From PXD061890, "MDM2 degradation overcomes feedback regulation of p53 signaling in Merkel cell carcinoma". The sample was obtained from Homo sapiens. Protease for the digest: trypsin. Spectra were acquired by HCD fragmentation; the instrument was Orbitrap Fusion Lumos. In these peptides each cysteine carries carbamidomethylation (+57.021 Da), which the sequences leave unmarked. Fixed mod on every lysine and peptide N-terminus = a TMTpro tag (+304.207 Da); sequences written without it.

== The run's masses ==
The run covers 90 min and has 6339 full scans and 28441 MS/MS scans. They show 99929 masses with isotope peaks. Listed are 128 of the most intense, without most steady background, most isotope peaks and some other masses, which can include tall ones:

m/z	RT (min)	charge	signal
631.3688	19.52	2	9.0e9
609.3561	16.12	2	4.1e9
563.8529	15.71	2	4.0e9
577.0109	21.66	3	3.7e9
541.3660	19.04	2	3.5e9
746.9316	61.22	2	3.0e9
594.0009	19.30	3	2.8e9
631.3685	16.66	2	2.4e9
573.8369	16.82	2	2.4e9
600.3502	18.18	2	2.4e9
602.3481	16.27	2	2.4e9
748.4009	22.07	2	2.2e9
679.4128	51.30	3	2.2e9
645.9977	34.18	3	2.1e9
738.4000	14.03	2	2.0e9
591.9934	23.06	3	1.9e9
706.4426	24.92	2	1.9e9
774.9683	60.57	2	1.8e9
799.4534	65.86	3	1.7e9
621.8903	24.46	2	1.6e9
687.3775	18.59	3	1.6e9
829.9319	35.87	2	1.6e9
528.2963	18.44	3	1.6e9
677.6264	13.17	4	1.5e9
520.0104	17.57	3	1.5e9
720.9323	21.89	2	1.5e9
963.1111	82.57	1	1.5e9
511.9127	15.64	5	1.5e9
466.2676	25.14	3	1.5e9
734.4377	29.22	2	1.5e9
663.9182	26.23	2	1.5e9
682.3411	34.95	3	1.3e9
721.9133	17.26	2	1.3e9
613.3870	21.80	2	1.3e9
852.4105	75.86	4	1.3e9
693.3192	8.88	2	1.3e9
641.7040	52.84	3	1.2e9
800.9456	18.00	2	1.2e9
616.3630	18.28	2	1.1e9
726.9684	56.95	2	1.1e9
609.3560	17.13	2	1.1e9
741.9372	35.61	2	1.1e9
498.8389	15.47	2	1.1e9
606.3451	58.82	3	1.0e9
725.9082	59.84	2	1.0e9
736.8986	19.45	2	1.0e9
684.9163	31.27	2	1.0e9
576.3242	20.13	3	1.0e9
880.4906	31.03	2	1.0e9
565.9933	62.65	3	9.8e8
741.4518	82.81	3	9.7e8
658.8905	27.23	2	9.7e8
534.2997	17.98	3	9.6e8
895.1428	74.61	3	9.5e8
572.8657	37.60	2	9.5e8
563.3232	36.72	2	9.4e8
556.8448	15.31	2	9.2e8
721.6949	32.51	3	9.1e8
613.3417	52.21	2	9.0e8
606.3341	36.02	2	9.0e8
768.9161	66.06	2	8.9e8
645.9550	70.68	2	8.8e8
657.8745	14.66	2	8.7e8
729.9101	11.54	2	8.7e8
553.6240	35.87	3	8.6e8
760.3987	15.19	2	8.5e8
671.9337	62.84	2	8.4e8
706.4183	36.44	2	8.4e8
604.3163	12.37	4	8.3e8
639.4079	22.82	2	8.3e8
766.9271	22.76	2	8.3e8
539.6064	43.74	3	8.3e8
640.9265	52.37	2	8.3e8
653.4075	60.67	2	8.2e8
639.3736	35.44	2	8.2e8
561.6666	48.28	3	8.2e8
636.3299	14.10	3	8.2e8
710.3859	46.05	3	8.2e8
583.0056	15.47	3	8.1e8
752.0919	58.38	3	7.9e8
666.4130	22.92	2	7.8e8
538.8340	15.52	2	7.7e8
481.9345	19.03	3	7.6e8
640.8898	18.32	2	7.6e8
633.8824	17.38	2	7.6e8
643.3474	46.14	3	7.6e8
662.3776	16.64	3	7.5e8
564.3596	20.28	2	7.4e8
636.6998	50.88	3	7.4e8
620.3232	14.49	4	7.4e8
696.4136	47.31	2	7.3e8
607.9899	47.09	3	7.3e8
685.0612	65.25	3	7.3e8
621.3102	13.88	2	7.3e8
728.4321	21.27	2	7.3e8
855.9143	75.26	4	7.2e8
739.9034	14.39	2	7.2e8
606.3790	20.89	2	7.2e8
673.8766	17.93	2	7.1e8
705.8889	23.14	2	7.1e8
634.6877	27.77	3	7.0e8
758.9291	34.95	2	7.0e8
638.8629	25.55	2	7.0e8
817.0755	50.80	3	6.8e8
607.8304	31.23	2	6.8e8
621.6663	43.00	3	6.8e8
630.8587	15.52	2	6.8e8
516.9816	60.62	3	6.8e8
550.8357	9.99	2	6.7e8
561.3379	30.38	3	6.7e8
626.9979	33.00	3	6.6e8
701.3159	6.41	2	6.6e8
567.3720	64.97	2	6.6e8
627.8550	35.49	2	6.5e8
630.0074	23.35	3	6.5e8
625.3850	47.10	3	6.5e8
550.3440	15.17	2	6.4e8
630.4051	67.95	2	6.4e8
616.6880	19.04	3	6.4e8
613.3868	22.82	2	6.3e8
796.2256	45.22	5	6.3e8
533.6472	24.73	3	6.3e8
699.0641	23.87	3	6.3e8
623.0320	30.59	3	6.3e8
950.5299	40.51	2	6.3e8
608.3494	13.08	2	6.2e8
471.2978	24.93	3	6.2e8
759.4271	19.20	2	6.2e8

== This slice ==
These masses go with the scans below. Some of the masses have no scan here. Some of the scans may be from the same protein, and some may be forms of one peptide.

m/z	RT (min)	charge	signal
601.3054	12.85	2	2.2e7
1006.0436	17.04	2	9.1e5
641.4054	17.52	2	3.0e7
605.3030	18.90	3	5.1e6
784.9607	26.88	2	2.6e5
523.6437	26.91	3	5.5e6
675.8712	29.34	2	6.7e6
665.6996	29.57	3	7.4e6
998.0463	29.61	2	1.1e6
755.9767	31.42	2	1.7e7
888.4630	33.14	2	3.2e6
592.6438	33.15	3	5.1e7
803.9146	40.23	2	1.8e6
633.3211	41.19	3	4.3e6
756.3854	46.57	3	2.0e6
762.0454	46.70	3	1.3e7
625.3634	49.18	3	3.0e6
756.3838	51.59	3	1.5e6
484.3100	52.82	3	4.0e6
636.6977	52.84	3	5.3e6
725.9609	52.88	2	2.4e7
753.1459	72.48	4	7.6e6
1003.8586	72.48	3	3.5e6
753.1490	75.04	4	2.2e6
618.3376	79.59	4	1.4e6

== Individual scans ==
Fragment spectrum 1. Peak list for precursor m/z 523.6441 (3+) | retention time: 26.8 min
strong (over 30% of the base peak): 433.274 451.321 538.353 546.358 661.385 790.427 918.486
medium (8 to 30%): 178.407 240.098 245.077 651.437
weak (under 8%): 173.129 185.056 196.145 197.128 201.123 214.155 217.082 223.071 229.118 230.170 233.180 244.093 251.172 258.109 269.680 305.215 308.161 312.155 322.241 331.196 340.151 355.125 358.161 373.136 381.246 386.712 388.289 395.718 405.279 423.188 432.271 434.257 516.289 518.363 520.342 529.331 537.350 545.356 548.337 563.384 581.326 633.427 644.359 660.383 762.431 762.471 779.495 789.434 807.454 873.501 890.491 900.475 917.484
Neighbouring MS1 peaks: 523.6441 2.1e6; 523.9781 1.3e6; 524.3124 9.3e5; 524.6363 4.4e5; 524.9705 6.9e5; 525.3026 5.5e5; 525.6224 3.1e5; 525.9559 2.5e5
What it could be:
1. QLDEQLSK [0.99]
Source protein: Golgin subfamily A member 3 (GOLGA3, Q08378)
Fragment matches: 173.129 [int(LS-CO)], 201.123 [int(LS)], 217.082 [int(DE-CO)], 229.118 [int(LD)], 240.098 [int(EQ-H2O)], 245.077 [int(DE)], 258.109 [int(EQ)], 269.680 [y2++], 305.215 [whole tag], 340.151 [int(LDE-H2O)], 355.125 [int(DEQ-H2O)], 358.161 [int(LDE)], 373.136 [int(DEQ)], 381.246 [y4-H2O++], 405.279 [a1], 433.274 [b1], 451.321 [y1], 518.363 [a2], 520.342 [y2-H2O], 529.331 [b2-NH3], 538.353 [y2], 546.358 [b2], 633.427 [y3-H2O], 644.359 [b3-NH3], 651.437 [y3], 661.385 [b3], 762.431 [a4], 762.471 [y4-NH3], 779.495 [y4], 790.427 [b4], 890.491 [a5], 900.475 [b5-H2O], 918.486 [b5]

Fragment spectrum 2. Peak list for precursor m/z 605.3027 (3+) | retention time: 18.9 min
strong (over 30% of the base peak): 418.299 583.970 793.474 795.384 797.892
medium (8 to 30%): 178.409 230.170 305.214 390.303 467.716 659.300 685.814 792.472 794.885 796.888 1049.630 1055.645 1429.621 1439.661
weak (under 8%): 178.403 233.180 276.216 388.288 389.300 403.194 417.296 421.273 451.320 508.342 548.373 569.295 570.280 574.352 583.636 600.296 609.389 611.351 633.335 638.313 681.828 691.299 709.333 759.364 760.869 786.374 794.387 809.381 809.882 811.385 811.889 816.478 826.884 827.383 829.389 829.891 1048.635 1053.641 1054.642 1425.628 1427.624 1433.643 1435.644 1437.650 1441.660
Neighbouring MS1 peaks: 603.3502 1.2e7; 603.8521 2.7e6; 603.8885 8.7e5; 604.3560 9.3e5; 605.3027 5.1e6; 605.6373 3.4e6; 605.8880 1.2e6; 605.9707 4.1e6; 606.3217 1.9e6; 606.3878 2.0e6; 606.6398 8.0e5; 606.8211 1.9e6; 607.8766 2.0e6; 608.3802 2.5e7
What it could be:
1. M[+15.9949]SVIEEGDCK with a sodium ion in place of a proton (+21.982 Da); the site is not settled [0.35]
2. other [0.65]
Source protein: Glycogen phosphorylase, brain form (PYGB, P11216), if the peptide is right
Fragment matches: 305.214 [whole tag], 403.194 [y4++], 451.320 [y1], 467.716 [y5++], 574.352 [b3-CH4SO], 583.970 [precursor-CH4SO+++], 611.351 [y2], 638.313 [y8++], 681.828 [y9++], 816.478 [b5-CH4SO]

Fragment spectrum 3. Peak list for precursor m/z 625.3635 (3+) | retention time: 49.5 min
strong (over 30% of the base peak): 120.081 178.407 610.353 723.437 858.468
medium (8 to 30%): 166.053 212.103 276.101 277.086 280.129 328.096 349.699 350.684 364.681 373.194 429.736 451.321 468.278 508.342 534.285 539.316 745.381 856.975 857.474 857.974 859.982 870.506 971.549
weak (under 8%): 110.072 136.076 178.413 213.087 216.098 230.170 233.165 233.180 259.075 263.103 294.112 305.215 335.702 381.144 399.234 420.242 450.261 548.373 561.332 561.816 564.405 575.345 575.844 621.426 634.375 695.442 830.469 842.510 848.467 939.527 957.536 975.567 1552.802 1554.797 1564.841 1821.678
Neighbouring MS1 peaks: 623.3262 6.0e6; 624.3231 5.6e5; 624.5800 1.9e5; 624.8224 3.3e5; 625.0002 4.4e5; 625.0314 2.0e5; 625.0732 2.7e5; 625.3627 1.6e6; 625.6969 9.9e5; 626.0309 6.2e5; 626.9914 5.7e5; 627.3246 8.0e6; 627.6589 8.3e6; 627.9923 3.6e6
What it could be: no confident match

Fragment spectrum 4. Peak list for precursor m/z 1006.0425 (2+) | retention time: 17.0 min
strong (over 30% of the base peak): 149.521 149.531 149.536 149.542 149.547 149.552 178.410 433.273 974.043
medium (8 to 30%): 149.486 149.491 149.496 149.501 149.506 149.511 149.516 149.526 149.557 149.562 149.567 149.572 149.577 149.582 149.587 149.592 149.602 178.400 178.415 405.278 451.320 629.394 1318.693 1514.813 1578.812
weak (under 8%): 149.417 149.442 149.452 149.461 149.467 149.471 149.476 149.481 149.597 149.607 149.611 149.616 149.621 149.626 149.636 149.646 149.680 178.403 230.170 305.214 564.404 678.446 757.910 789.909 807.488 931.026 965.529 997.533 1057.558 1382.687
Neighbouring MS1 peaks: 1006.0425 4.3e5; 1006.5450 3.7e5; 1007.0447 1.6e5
What it could be:
1. QPVGNQEM[+15.9949]ENLK [0.90]
Source protein: Golgin subfamily A member 3 (GOLGA3, Q08378)
Fragment matches: 305.214 [whole tag], 405.278 [a1], 433.273 [b1], 451.320 [y1], 564.404 [y2], 629.394 [b3], 678.446 [y3], 757.910 [y11-CH4SO++], 789.909 [y11++], 807.488 [y4], 974.043 [precursor-CH4SO++], 997.533 [precursor-NH3++], 1057.558 [b7], 1318.693 [y9-CH4SO], 1382.687 [y9], 1514.813 [y11-CH4SO], 1578.812 [y11]

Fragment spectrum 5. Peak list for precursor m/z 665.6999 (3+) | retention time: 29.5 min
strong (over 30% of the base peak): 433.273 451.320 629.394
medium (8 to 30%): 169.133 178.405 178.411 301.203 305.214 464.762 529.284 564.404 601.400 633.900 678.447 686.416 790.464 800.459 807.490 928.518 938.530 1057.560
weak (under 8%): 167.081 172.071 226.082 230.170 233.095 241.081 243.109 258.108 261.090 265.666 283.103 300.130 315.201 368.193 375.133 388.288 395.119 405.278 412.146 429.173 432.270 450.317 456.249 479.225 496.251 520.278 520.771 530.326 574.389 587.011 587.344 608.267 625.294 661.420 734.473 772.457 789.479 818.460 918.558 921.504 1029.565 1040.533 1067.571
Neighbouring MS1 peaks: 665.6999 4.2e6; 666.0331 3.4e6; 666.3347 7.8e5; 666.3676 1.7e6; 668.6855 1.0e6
Relative to scan 4, this peptide measures about 15.99 Da lighter. The peaks in common include scan 4's b1, b3, b7, y1, y2, y3 and y4.
What it could be:
1. QPVGNQEMENLK [0.99]
Source protein: Golgin subfamily A member 3 (GOLGA3, Q08378)
Fragment matches: 172.071 [int(GN)], 233.095 [int(EM-CO)], 243.109 [int(NQ)], 258.108 [int(QE)], 261.090 [int(EM)], 300.130 [int(GNQ)], 305.214 [whole tag], 368.193 [int(PVGN)], 375.133 [int(MEN)], 405.278 [a1], 429.173 [int(GNQE)], 433.273 [b1], 451.320 [y1], 496.251 [int(PVGNQ)], 530.326 [b2], 564.404 [y2], 601.400 [a3], 625.294 [int(PVGNQE)], 629.394 [b3], 661.420 [y3-NH3], 678.447 [y3], 686.416 [b4], 789.479 [y4-H2O], 790.464 [y4-NH3], 800.459 [b5], 807.490 [y4], 921.504 [y5-NH3], 928.518 [b6], 938.530 [y5], 1029.565 [a7], 1040.533 [b7-NH3], 1057.560 [b7], 1067.571 [y6]

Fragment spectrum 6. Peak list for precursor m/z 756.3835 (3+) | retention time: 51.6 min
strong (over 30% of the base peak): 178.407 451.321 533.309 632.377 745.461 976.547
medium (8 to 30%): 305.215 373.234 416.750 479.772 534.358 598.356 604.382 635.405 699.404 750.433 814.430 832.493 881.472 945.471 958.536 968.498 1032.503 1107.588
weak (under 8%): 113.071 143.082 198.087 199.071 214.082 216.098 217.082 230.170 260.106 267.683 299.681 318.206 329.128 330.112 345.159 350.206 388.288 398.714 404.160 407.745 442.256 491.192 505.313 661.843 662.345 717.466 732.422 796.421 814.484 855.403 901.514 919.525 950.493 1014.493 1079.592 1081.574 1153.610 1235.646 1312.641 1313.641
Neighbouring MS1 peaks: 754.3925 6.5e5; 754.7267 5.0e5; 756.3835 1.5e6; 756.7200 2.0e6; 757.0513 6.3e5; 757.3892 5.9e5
What it could be:
1. PMVISSGMQSMDTM[+15.9949]K [0.99]
Source protein: N-acetylneuraminate-9-phosphate synthase (NANS, Q9NR45)
Fragment matches: 198.087 [int(QS-H2O)], 199.071 [int(DT-H2O)], 216.098 [int(QS)], 217.082 [int(DT)], 260.106 [int(MQ)], 267.683 [y2-CH4SO++], 299.681 [y2++], 305.215 [whole tag], 318.206 [y3-CH4SO++], 350.206 [y3++], 398.714 [y4-H2O++], 404.160 [int(SGMQ)], 451.321 [y1], 505.313 [a2], 533.309 [b2], 534.358 [y2-CH4SO], 598.356 [y2], 604.382 [a3], 632.377 [b3], 635.405 [y3-CH4SO], 699.404 [y3], 717.466 [a4], 745.461 [b4], 750.433 [y4-CH4SO], 796.421 [y4-H2O], 814.430 [y4], 814.484 [b5-H2O], 832.493 [b5], 881.472 [y5-CH4SO], 901.514 [b6-H2O], 919.525 [b6], 945.471 [y5], 958.536 [b7-H2O], 976.547 [b7], 1014.493 [y6-H2O], 1032.503 [y6], 1079.592 [a8], 1107.588 [b8], 1235.646 [b9]

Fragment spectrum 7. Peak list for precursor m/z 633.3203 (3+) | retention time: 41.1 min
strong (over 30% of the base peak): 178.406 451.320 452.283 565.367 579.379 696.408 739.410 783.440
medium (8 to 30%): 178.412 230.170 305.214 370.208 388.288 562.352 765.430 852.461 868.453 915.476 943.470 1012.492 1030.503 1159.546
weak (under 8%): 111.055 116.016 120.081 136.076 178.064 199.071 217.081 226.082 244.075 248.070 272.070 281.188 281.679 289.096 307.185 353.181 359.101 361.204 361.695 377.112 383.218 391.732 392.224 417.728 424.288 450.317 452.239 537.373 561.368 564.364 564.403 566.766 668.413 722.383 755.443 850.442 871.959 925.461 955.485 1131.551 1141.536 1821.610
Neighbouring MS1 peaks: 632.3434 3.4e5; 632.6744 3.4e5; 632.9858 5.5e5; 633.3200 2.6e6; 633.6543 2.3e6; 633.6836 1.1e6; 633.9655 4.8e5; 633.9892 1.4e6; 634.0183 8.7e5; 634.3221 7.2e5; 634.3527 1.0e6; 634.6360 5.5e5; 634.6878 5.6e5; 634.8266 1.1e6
What it could be:
1. FLMSCSECQK [0.99]
Source protein: Nucleolar protein 4 (NOL4, O94818)
Fragment matches: 120.081 [Imm-F], 199.071 [int(SE-H2O)], 217.081 [int(SE)], 248.070 [int(SC)], 281.679 [y2-NH3++], 289.096 [int(CQ)], 305.214 [whole tag], 359.101 [int(CSE-H2O)], 361.695 [y3-NH3++], 370.208 [y3++], 377.112 [int(CSE)], 424.288 [a1], 451.320 [y1], 452.283 [b1], 537.373 [a2], 561.368 [y2-H2O], 562.352 [y2-NH3], 565.367 [b2], 579.379 [y2], 668.413 [a3], 696.408 [b3], 722.383 [y3-NH3], 739.410 [y3], 755.443 [a4], 765.430 [b4-H2O], 783.440 [b4], 850.442 [y4-H2O], 868.453 [y4], 915.476 [a5], 925.461 [b5-H2O], 943.470 [b5], 955.485 [y5], 1012.492 [b6-H2O], 1030.503 [b6], 1131.551 [a7], 1141.536 [b7-H2O], 1159.546 [b7]

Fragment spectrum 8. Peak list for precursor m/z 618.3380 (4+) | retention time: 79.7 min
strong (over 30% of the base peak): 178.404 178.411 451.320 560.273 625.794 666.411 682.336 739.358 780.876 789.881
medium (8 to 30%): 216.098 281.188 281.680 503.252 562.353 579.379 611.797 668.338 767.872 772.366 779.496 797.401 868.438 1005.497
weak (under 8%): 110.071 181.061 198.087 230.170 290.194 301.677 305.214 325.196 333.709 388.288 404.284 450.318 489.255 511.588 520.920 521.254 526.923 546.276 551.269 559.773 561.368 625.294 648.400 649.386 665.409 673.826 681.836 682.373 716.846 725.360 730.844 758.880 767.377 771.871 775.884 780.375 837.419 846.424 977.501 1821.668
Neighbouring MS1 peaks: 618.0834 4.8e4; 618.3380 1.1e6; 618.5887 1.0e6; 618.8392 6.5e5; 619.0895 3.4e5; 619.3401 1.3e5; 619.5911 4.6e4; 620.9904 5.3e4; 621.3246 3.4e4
What it could be:
1. VYDDAHNMLNTLISQK [0.99]
Source protein: Methionine synthase (MTR, Q99707)
Fragment matches: 110.071 [Imm-H], 198.087 [int(NT-H2O)], 216.098 [int(NT)], 281.680 [y2-NH3++], 290.194 [y2++], 305.214 [whole tag], 325.196 [y3-NH3++], 333.709 [y3++], 404.284 [b1], 451.320 [y1], 503.252 [b6++], 551.269 [b7-H2O++], 560.273 [b7++], 561.368 [y2-H2O], 562.353 [y2-NH3], 579.379 [y2], 625.794 [b8++], 648.400 [y3-H2O], 649.386 [y3-NH3], 666.411 [y3], 673.826 [b9-NH3++], 682.336 [b9++], 682.373 [b3], 730.844 [b10-NH3++], 739.358 [b10++], 779.496 [y4], 780.876 [b11-H2O++], 789.881 [b11++], 797.401 [b4], 837.419 [b12-H2O++], 846.424 [b12++], 868.438 [b5], 977.501 [a6], 1005.497 [b6]

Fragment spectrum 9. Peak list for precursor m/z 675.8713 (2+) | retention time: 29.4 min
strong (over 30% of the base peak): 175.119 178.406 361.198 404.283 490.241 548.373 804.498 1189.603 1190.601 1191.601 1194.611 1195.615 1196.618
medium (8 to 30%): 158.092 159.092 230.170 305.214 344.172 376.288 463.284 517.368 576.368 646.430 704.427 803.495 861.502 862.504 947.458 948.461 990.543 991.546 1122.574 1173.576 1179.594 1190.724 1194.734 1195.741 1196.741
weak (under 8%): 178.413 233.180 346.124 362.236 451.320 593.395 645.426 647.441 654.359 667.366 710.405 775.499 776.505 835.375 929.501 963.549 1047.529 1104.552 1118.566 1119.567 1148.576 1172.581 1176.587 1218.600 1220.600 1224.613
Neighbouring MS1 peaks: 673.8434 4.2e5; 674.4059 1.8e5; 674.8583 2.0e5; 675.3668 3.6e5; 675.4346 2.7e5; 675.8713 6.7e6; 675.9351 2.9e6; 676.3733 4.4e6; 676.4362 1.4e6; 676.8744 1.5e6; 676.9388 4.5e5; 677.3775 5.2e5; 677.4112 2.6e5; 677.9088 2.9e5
What it could be:
1. VIQTDEWR [0.99]
Source protein: Methionine synthase (MTR, Q99707)
Fragment matches: 158.092 [y1-NH3], 159.092 [Imm-W], 175.119 [y1], 305.214 [whole tag], 344.172 [y2-NH3], 346.124 [int(TDE)], 361.198 [y2], 376.288 [a1], 404.283 [b1], 490.241 [y3], 517.368 [b2], 645.426 [b3], 861.502 [b5], 947.458 [y7], 990.543 [b6]

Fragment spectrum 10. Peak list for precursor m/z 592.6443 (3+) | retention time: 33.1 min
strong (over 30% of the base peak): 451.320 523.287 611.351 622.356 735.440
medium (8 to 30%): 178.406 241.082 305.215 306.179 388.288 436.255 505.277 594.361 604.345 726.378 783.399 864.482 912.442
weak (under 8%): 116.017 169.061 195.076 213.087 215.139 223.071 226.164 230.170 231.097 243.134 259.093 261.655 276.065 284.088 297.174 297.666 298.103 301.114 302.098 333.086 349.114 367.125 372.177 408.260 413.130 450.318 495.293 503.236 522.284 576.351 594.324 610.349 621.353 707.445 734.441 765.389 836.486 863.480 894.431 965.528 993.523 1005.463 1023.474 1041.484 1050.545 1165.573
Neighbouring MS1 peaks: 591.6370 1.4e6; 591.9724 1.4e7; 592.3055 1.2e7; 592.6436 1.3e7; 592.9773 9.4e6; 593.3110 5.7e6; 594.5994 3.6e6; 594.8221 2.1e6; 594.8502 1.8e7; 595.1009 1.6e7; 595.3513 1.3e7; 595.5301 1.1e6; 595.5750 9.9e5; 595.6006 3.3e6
What it could be:
1. MSVIEEGDCK [0.99]
Source protein: Glycogen phosphorylase, brain form (PYGB, P11216)
Fragment matches: 215.139 [int(IE-CO)], 226.164 [y1++], 231.097 [int(EE-CO)], 241.082 [int(EE-H2O)], 243.134 [int(IE)], 259.093 [int(EE)], 276.065 [int(DC)], 284.088 [int(EGD-H2O)], 297.666 [y2-NH3++], 302.098 [int(EGD)], 305.215 [whole tag], 306.179 [y2++], 333.086 [int(GDC)], 372.177 [int(IEE)], 408.260 [a1], 436.255 [b1], 451.320 [y1], 495.293 [a2], 505.277 [b2-H2O], 523.287 [b2], 594.324 [y2-NH3], 594.361 [a3], 604.345 [b3-H2O], 611.351 [y2], 622.356 [b3], 707.445 [a4], 726.378 [y3], 735.440 [b4], 765.389 [y4-H2O], 783.399 [y4], 836.486 [a5], 864.482 [b5], 894.431 [y5-H2O], 912.442 [y5], 965.528 [a6], 993.523 [b6], 1023.474 [y6-H2O], 1041.484 [y6], 1050.545 [b7], 1165.573 [b8]

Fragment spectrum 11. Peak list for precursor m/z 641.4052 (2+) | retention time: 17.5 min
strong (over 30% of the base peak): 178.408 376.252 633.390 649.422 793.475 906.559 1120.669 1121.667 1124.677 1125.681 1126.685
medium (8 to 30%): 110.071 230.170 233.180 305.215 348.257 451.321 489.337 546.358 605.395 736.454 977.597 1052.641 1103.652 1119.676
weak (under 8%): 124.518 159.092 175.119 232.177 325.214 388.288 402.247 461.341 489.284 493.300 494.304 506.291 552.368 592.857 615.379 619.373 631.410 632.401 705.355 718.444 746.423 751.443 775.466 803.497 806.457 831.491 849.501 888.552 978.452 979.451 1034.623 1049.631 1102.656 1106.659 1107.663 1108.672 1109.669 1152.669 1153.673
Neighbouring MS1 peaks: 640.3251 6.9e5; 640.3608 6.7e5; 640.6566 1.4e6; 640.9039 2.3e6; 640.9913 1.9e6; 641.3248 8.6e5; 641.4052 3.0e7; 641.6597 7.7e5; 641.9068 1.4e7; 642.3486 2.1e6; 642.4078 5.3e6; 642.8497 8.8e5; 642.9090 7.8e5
What it could be:
1. ALGSPTK [0.99]
Source protein: N-acetylneuraminate-9-phosphate synthase (NANS, Q9NR45)
Fragment matches: 305.215 [whole tag], 348.257 [a1], 376.252 [b1], 451.321 [y1], 461.341 [a2], 489.337 [b2], 546.358 [b3], 552.368 [y2], 605.395 [a4], 615.379 [b4-H2O], 631.410 [y3-H2O], 632.401 [precursor-H2O++], 633.390 [b4], 649.422 [y3], 718.444 [y4-H2O], 736.454 [y4], 775.466 [y5-H2O], 793.475 [y5], 803.497 [a6], 831.491 [b6], 888.552 [y6-H2O], 906.559 [y6]

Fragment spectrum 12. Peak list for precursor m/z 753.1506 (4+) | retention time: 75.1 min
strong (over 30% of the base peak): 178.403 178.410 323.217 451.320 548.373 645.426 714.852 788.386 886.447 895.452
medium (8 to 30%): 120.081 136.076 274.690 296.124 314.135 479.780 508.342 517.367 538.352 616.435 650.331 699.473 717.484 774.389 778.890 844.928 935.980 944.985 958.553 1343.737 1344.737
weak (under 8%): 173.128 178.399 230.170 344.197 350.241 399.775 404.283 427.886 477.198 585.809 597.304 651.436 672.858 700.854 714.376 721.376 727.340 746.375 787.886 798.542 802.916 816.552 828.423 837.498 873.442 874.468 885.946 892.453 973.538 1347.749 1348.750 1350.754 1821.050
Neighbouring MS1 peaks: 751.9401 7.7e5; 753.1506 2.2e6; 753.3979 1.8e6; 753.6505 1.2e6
What it could be:
1. VLVTVEEDDTIM[+15.9949]EELVDNHGK [0.90]
Source protein: N-acetylneuraminate-9-phosphate synthase (NANS, Q9NR45)
Fragment matches: 404.283 [b1], 451.320 [y1], 508.342 [y2], 517.367 [b2], 616.435 [b3], 672.858 [y9++], 699.473 [b4-H2O], 714.376 [y10-CH4SO++], 717.484 [b4], 746.375 [y10++], 798.542 [b5-H2O], 802.916 [y11++], 816.552 [b5], 844.928 [y12-NH3++], 874.468 [y5], 973.538 [y6]

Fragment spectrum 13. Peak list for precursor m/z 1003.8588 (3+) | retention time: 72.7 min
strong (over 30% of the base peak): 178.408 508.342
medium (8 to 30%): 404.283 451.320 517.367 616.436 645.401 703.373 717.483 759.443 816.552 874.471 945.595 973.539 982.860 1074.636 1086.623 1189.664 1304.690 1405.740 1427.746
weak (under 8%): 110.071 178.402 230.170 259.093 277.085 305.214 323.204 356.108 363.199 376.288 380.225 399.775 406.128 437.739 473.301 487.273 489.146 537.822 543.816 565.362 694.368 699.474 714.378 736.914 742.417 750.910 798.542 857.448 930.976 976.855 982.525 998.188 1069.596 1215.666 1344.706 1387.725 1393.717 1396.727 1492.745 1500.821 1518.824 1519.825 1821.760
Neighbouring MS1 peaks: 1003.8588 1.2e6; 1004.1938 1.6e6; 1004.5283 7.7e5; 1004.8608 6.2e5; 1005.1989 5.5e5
Same neutral mass as scan 12, in a different charge state, but 2 min earlier. Recurring here: that scan's b2, b3, b4, b5, y1, y2, y5 and y6.
What it could be:
1. VLVTVEEDDTIM[+15.9949]EELVDNHGK [0.99]
Source protein: N-acetylneuraminate-9-phosphate synthase (NANS, Q9NR45)
Fragment matches: 110.071 [Imm-H], 259.093 [int(EE)], 277.085 [int(M[+15.9949]E)], 305.214 [whole tag], 323.204 [y3++], 376.288 [a1], 380.225 [y4++], 404.283 [b1], 406.128 [int(M[+15.9949]EE)], 437.739 [y5++], 451.320 [y1], 487.273 [y6++], 489.146 [int(EEDD)], 508.342 [y2], 517.367 [b2], 543.816 [y7++], 616.436 [b3], 645.401 [y3], 699.474 [b4-H2O], 717.483 [b4], 742.417 [y4-NH3], 759.443 [y4], 798.542 [b5-H2O], 816.552 [b5], 857.448 [y5-NH3], 874.471 [y5], 945.595 [b6], 973.539 [y6], 982.525 [precursor-CH4SO+++], 998.188 [precursor-NH3+++], 1069.596 [y7-NH3], 1074.636 [b7], 1086.623 [y7], 1189.664 [b8], 1215.666 [y8], 1304.690 [b9], 1344.706 [y9], 1387.725 [b10-H2O], 1405.740 [b10], 1427.746 [y10-CH4SO], 1500.821 [b11-H2O], 1518.824 [b11], 1519.825 [b11 isotope]

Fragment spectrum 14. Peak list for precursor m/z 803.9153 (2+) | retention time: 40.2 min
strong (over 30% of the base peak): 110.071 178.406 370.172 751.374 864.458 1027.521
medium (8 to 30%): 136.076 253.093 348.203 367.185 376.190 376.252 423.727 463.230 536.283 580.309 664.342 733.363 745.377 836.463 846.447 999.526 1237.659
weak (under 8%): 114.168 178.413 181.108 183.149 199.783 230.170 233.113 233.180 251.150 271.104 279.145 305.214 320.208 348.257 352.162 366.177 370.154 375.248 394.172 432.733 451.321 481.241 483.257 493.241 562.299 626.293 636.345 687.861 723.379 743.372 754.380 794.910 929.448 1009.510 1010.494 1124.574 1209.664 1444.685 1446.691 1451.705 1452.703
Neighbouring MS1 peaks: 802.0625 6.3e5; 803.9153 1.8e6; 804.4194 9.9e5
What it could be:
1. ACQSIYPLHDV [0.99]
Source protein: Small ribosomal subunit protein eS1 (RPS3A, P61247)
Fragment matches: 110.071 [Imm-H], 136.076 [Imm-Y], 233.113 [y2], 251.150 [int(LH)], 253.093 [int(HD)], 305.214 [whole tag], 348.203 [int(PLH)], 348.257 [a1], 352.162 [y3-H2O], 366.177 [int(LHD)], 370.172 [y3], 376.252 [b1], 463.230 [int(PLHD)], 483.257 [y4], 536.283 [b2], 562.299 [y5-H2O], 580.309 [y5], 636.345 [a3], 664.342 [b3], 687.861 [b9++], 723.379 [a4], 733.363 [b4-H2O], 743.372 [y6], 745.377 [b10++], 751.374 [b4], 794.910 [precursor-H2O++], 836.463 [a5], 846.447 [b5-H2O], 864.458 [b5], 999.526 [a6], 1009.510 [b6-H2O], 1010.494 [b6-NH3], 1027.521 [b6], 1124.574 [b7], 1209.664 [a8], 1237.659 [b8]

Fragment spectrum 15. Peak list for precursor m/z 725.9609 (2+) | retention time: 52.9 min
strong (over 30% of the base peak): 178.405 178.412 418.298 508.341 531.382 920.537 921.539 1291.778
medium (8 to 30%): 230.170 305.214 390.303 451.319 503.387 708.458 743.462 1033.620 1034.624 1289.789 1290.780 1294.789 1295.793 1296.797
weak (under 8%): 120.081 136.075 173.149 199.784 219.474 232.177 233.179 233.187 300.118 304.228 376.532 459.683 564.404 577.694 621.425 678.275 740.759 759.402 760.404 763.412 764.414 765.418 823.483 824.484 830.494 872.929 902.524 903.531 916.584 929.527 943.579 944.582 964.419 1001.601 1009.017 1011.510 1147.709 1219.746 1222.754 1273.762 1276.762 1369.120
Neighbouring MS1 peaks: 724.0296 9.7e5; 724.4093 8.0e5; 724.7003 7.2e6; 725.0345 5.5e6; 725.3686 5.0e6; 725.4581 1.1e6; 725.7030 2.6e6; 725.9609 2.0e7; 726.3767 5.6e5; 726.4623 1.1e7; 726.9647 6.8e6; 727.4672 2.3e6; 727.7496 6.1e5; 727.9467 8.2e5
What it could be:
1. LIPDSIGK [0.99]
Source protein: Small ribosomal subunit protein eS1 (RPS3A, P61247)
Fragment matches: 300.118 [int(PDS)], 305.214 [whole tag], 390.303 [a1], 418.298 [b1], 451.319 [y1], 503.387 [a2], 508.341 [y2], 531.382 [b2], 621.425 [y3], 708.458 [y4], 743.462 [b4], 823.483 [y5], 830.494 [b5], 902.524 [y6-H2O], 920.537 [y6], 943.579 [b6], 1033.620 [y7]

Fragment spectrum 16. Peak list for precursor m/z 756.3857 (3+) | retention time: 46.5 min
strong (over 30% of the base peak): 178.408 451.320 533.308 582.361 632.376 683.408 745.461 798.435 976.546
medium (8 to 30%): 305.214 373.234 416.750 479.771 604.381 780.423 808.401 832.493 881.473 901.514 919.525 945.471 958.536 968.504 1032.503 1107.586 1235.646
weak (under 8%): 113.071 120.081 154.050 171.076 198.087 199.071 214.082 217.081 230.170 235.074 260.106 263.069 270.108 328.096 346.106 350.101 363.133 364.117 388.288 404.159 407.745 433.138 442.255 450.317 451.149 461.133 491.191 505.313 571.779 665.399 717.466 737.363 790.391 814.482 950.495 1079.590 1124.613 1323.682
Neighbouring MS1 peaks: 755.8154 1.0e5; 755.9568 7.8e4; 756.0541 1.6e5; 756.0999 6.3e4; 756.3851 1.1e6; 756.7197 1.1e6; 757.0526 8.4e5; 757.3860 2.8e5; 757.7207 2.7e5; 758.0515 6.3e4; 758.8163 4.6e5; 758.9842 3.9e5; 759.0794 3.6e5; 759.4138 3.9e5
The same precursor as scan 6, but 5 min earlier. A modification may sit on another residue here, which would move the fragments between the two sites. Recurring here: that scan's b5, b6, b7, b8, b9, y1, y5 and y6.
What it could be:
1. PMVISSGMQSM[+15.9949]DTMK [0.99]
Source protein: N-acetylneuraminate-9-phosphate synthase (NANS, Q9NR45)
Fragment matches: 199.071 [int(DT-H2O)], 217.081 [int(DT)], 235.074 [int(SM[+15.9949])], 260.106 [int(MQ)], 263.069 [int(M[+15.9949]D)], 305.214 [whole tag], 346.106 [int(M[+15.9949]DT-H2O)], 350.101 [int(SM[+15.9949]D)], 363.133 [int(QSM[+15.9949])], 364.117 [int(M[+15.9949]DT)], 404.159 [int(SGMQ)], 451.149 [int(SM[+15.9949]DT)], 451.320 [y1], 505.313 [a2], 533.308 [b2], 571.779 [y7-H2O++], 582.361 [y2], 604.381 [a3], 632.376 [b3], 665.399 [y3-H2O], 683.408 [y3], 717.466 [a4], 745.461 [b4], 780.423 [y4-H2O], 798.435 [y4], 814.482 [b5-H2O], 832.493 [b5], 881.473 [y5-CH4SO], 901.514 [b6-H2O], 919.525 [b6], 945.471 [y5], 958.536 [b7-H2O], 968.504 [y6-CH4SO], 976.546 [b7], 1032.503 [y6], 1079.590 [a8], 1107.586 [b8], 1235.646 [b9]

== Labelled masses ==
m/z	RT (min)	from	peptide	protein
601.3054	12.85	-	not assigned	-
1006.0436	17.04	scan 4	QPVGNQEM[+15.9949]ENLK	GOLGA3
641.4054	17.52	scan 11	ALGSPTK	NANS
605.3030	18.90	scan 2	M[+15.9949]SVIEEGDCK with a sodium ion in place of a proton (+21.982 Da) (unlocalised) (only a guess)	PYGB, if the peptide is right
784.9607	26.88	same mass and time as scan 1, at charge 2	QLDEQLSK	GOLGA3
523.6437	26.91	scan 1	QLDEQLSK	GOLGA3
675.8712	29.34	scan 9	VIQTDEWR	MTR
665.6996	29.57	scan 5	QPVGNQEMENLK	GOLGA3
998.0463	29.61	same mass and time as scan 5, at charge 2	QPVGNQEMENLK	GOLGA3
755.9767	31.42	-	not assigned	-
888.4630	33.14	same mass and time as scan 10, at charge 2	MSVIEEGDCK	PYGB
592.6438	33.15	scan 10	MSVIEEGDCK	PYGB
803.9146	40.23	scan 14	ACQSIYPLHDV	RPS3A
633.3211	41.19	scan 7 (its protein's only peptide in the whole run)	FLMSCSECQK	NOL4 (rests on one peptide)
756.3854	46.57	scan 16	PMVISSGMQSM[+15.9949]DTMK	NANS
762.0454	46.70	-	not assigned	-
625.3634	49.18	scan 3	not assigned	-
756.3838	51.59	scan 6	PMVISSGMQSMDTM[+15.9949]K	NANS
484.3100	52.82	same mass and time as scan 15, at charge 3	LIPDSIGK	RPS3A
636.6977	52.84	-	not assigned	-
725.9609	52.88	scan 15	LIPDSIGK	RPS3A
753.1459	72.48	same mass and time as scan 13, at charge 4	VLVTVEEDDTIM[+15.9949]EELVDNHGK	NANS
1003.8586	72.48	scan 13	VLVTVEEDDTIM[+15.9949]EELVDNHGK	NANS
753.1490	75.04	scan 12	VLVTVEEDDTIM[+15.9949]EELVDNHGK	NANS
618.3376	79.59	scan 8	VYDDAHNMLNTLISQK	MTR

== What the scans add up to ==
- Scans 1, 4 and 5: 2 peptides of Golgin subfamily A member 3 (GOLGA3, Q08378). These scans cover residues 1271-1290 of its 1498 residues.
- Scans 6, 11, 12, 13 and 16: 3 peptides of N-acetylneuraminate-9-phosphate synthase (NANS, Q9NR45). These scans cover residues 152-166, 272-278 and 335-355 of its 359 residues.
- Scans 8 and 9: 2 peptides of Methionine synthase (MTR, Q99707). These scans cover residues 660-667 and 1009-1024 of its 1265 residues.
- Scans 14 and 15: 2 peptides of Small ribosomal subunit protein eS1 (RPS3A, P61247). These scans cover residues 188-195 and 200-210 of its 264 residues.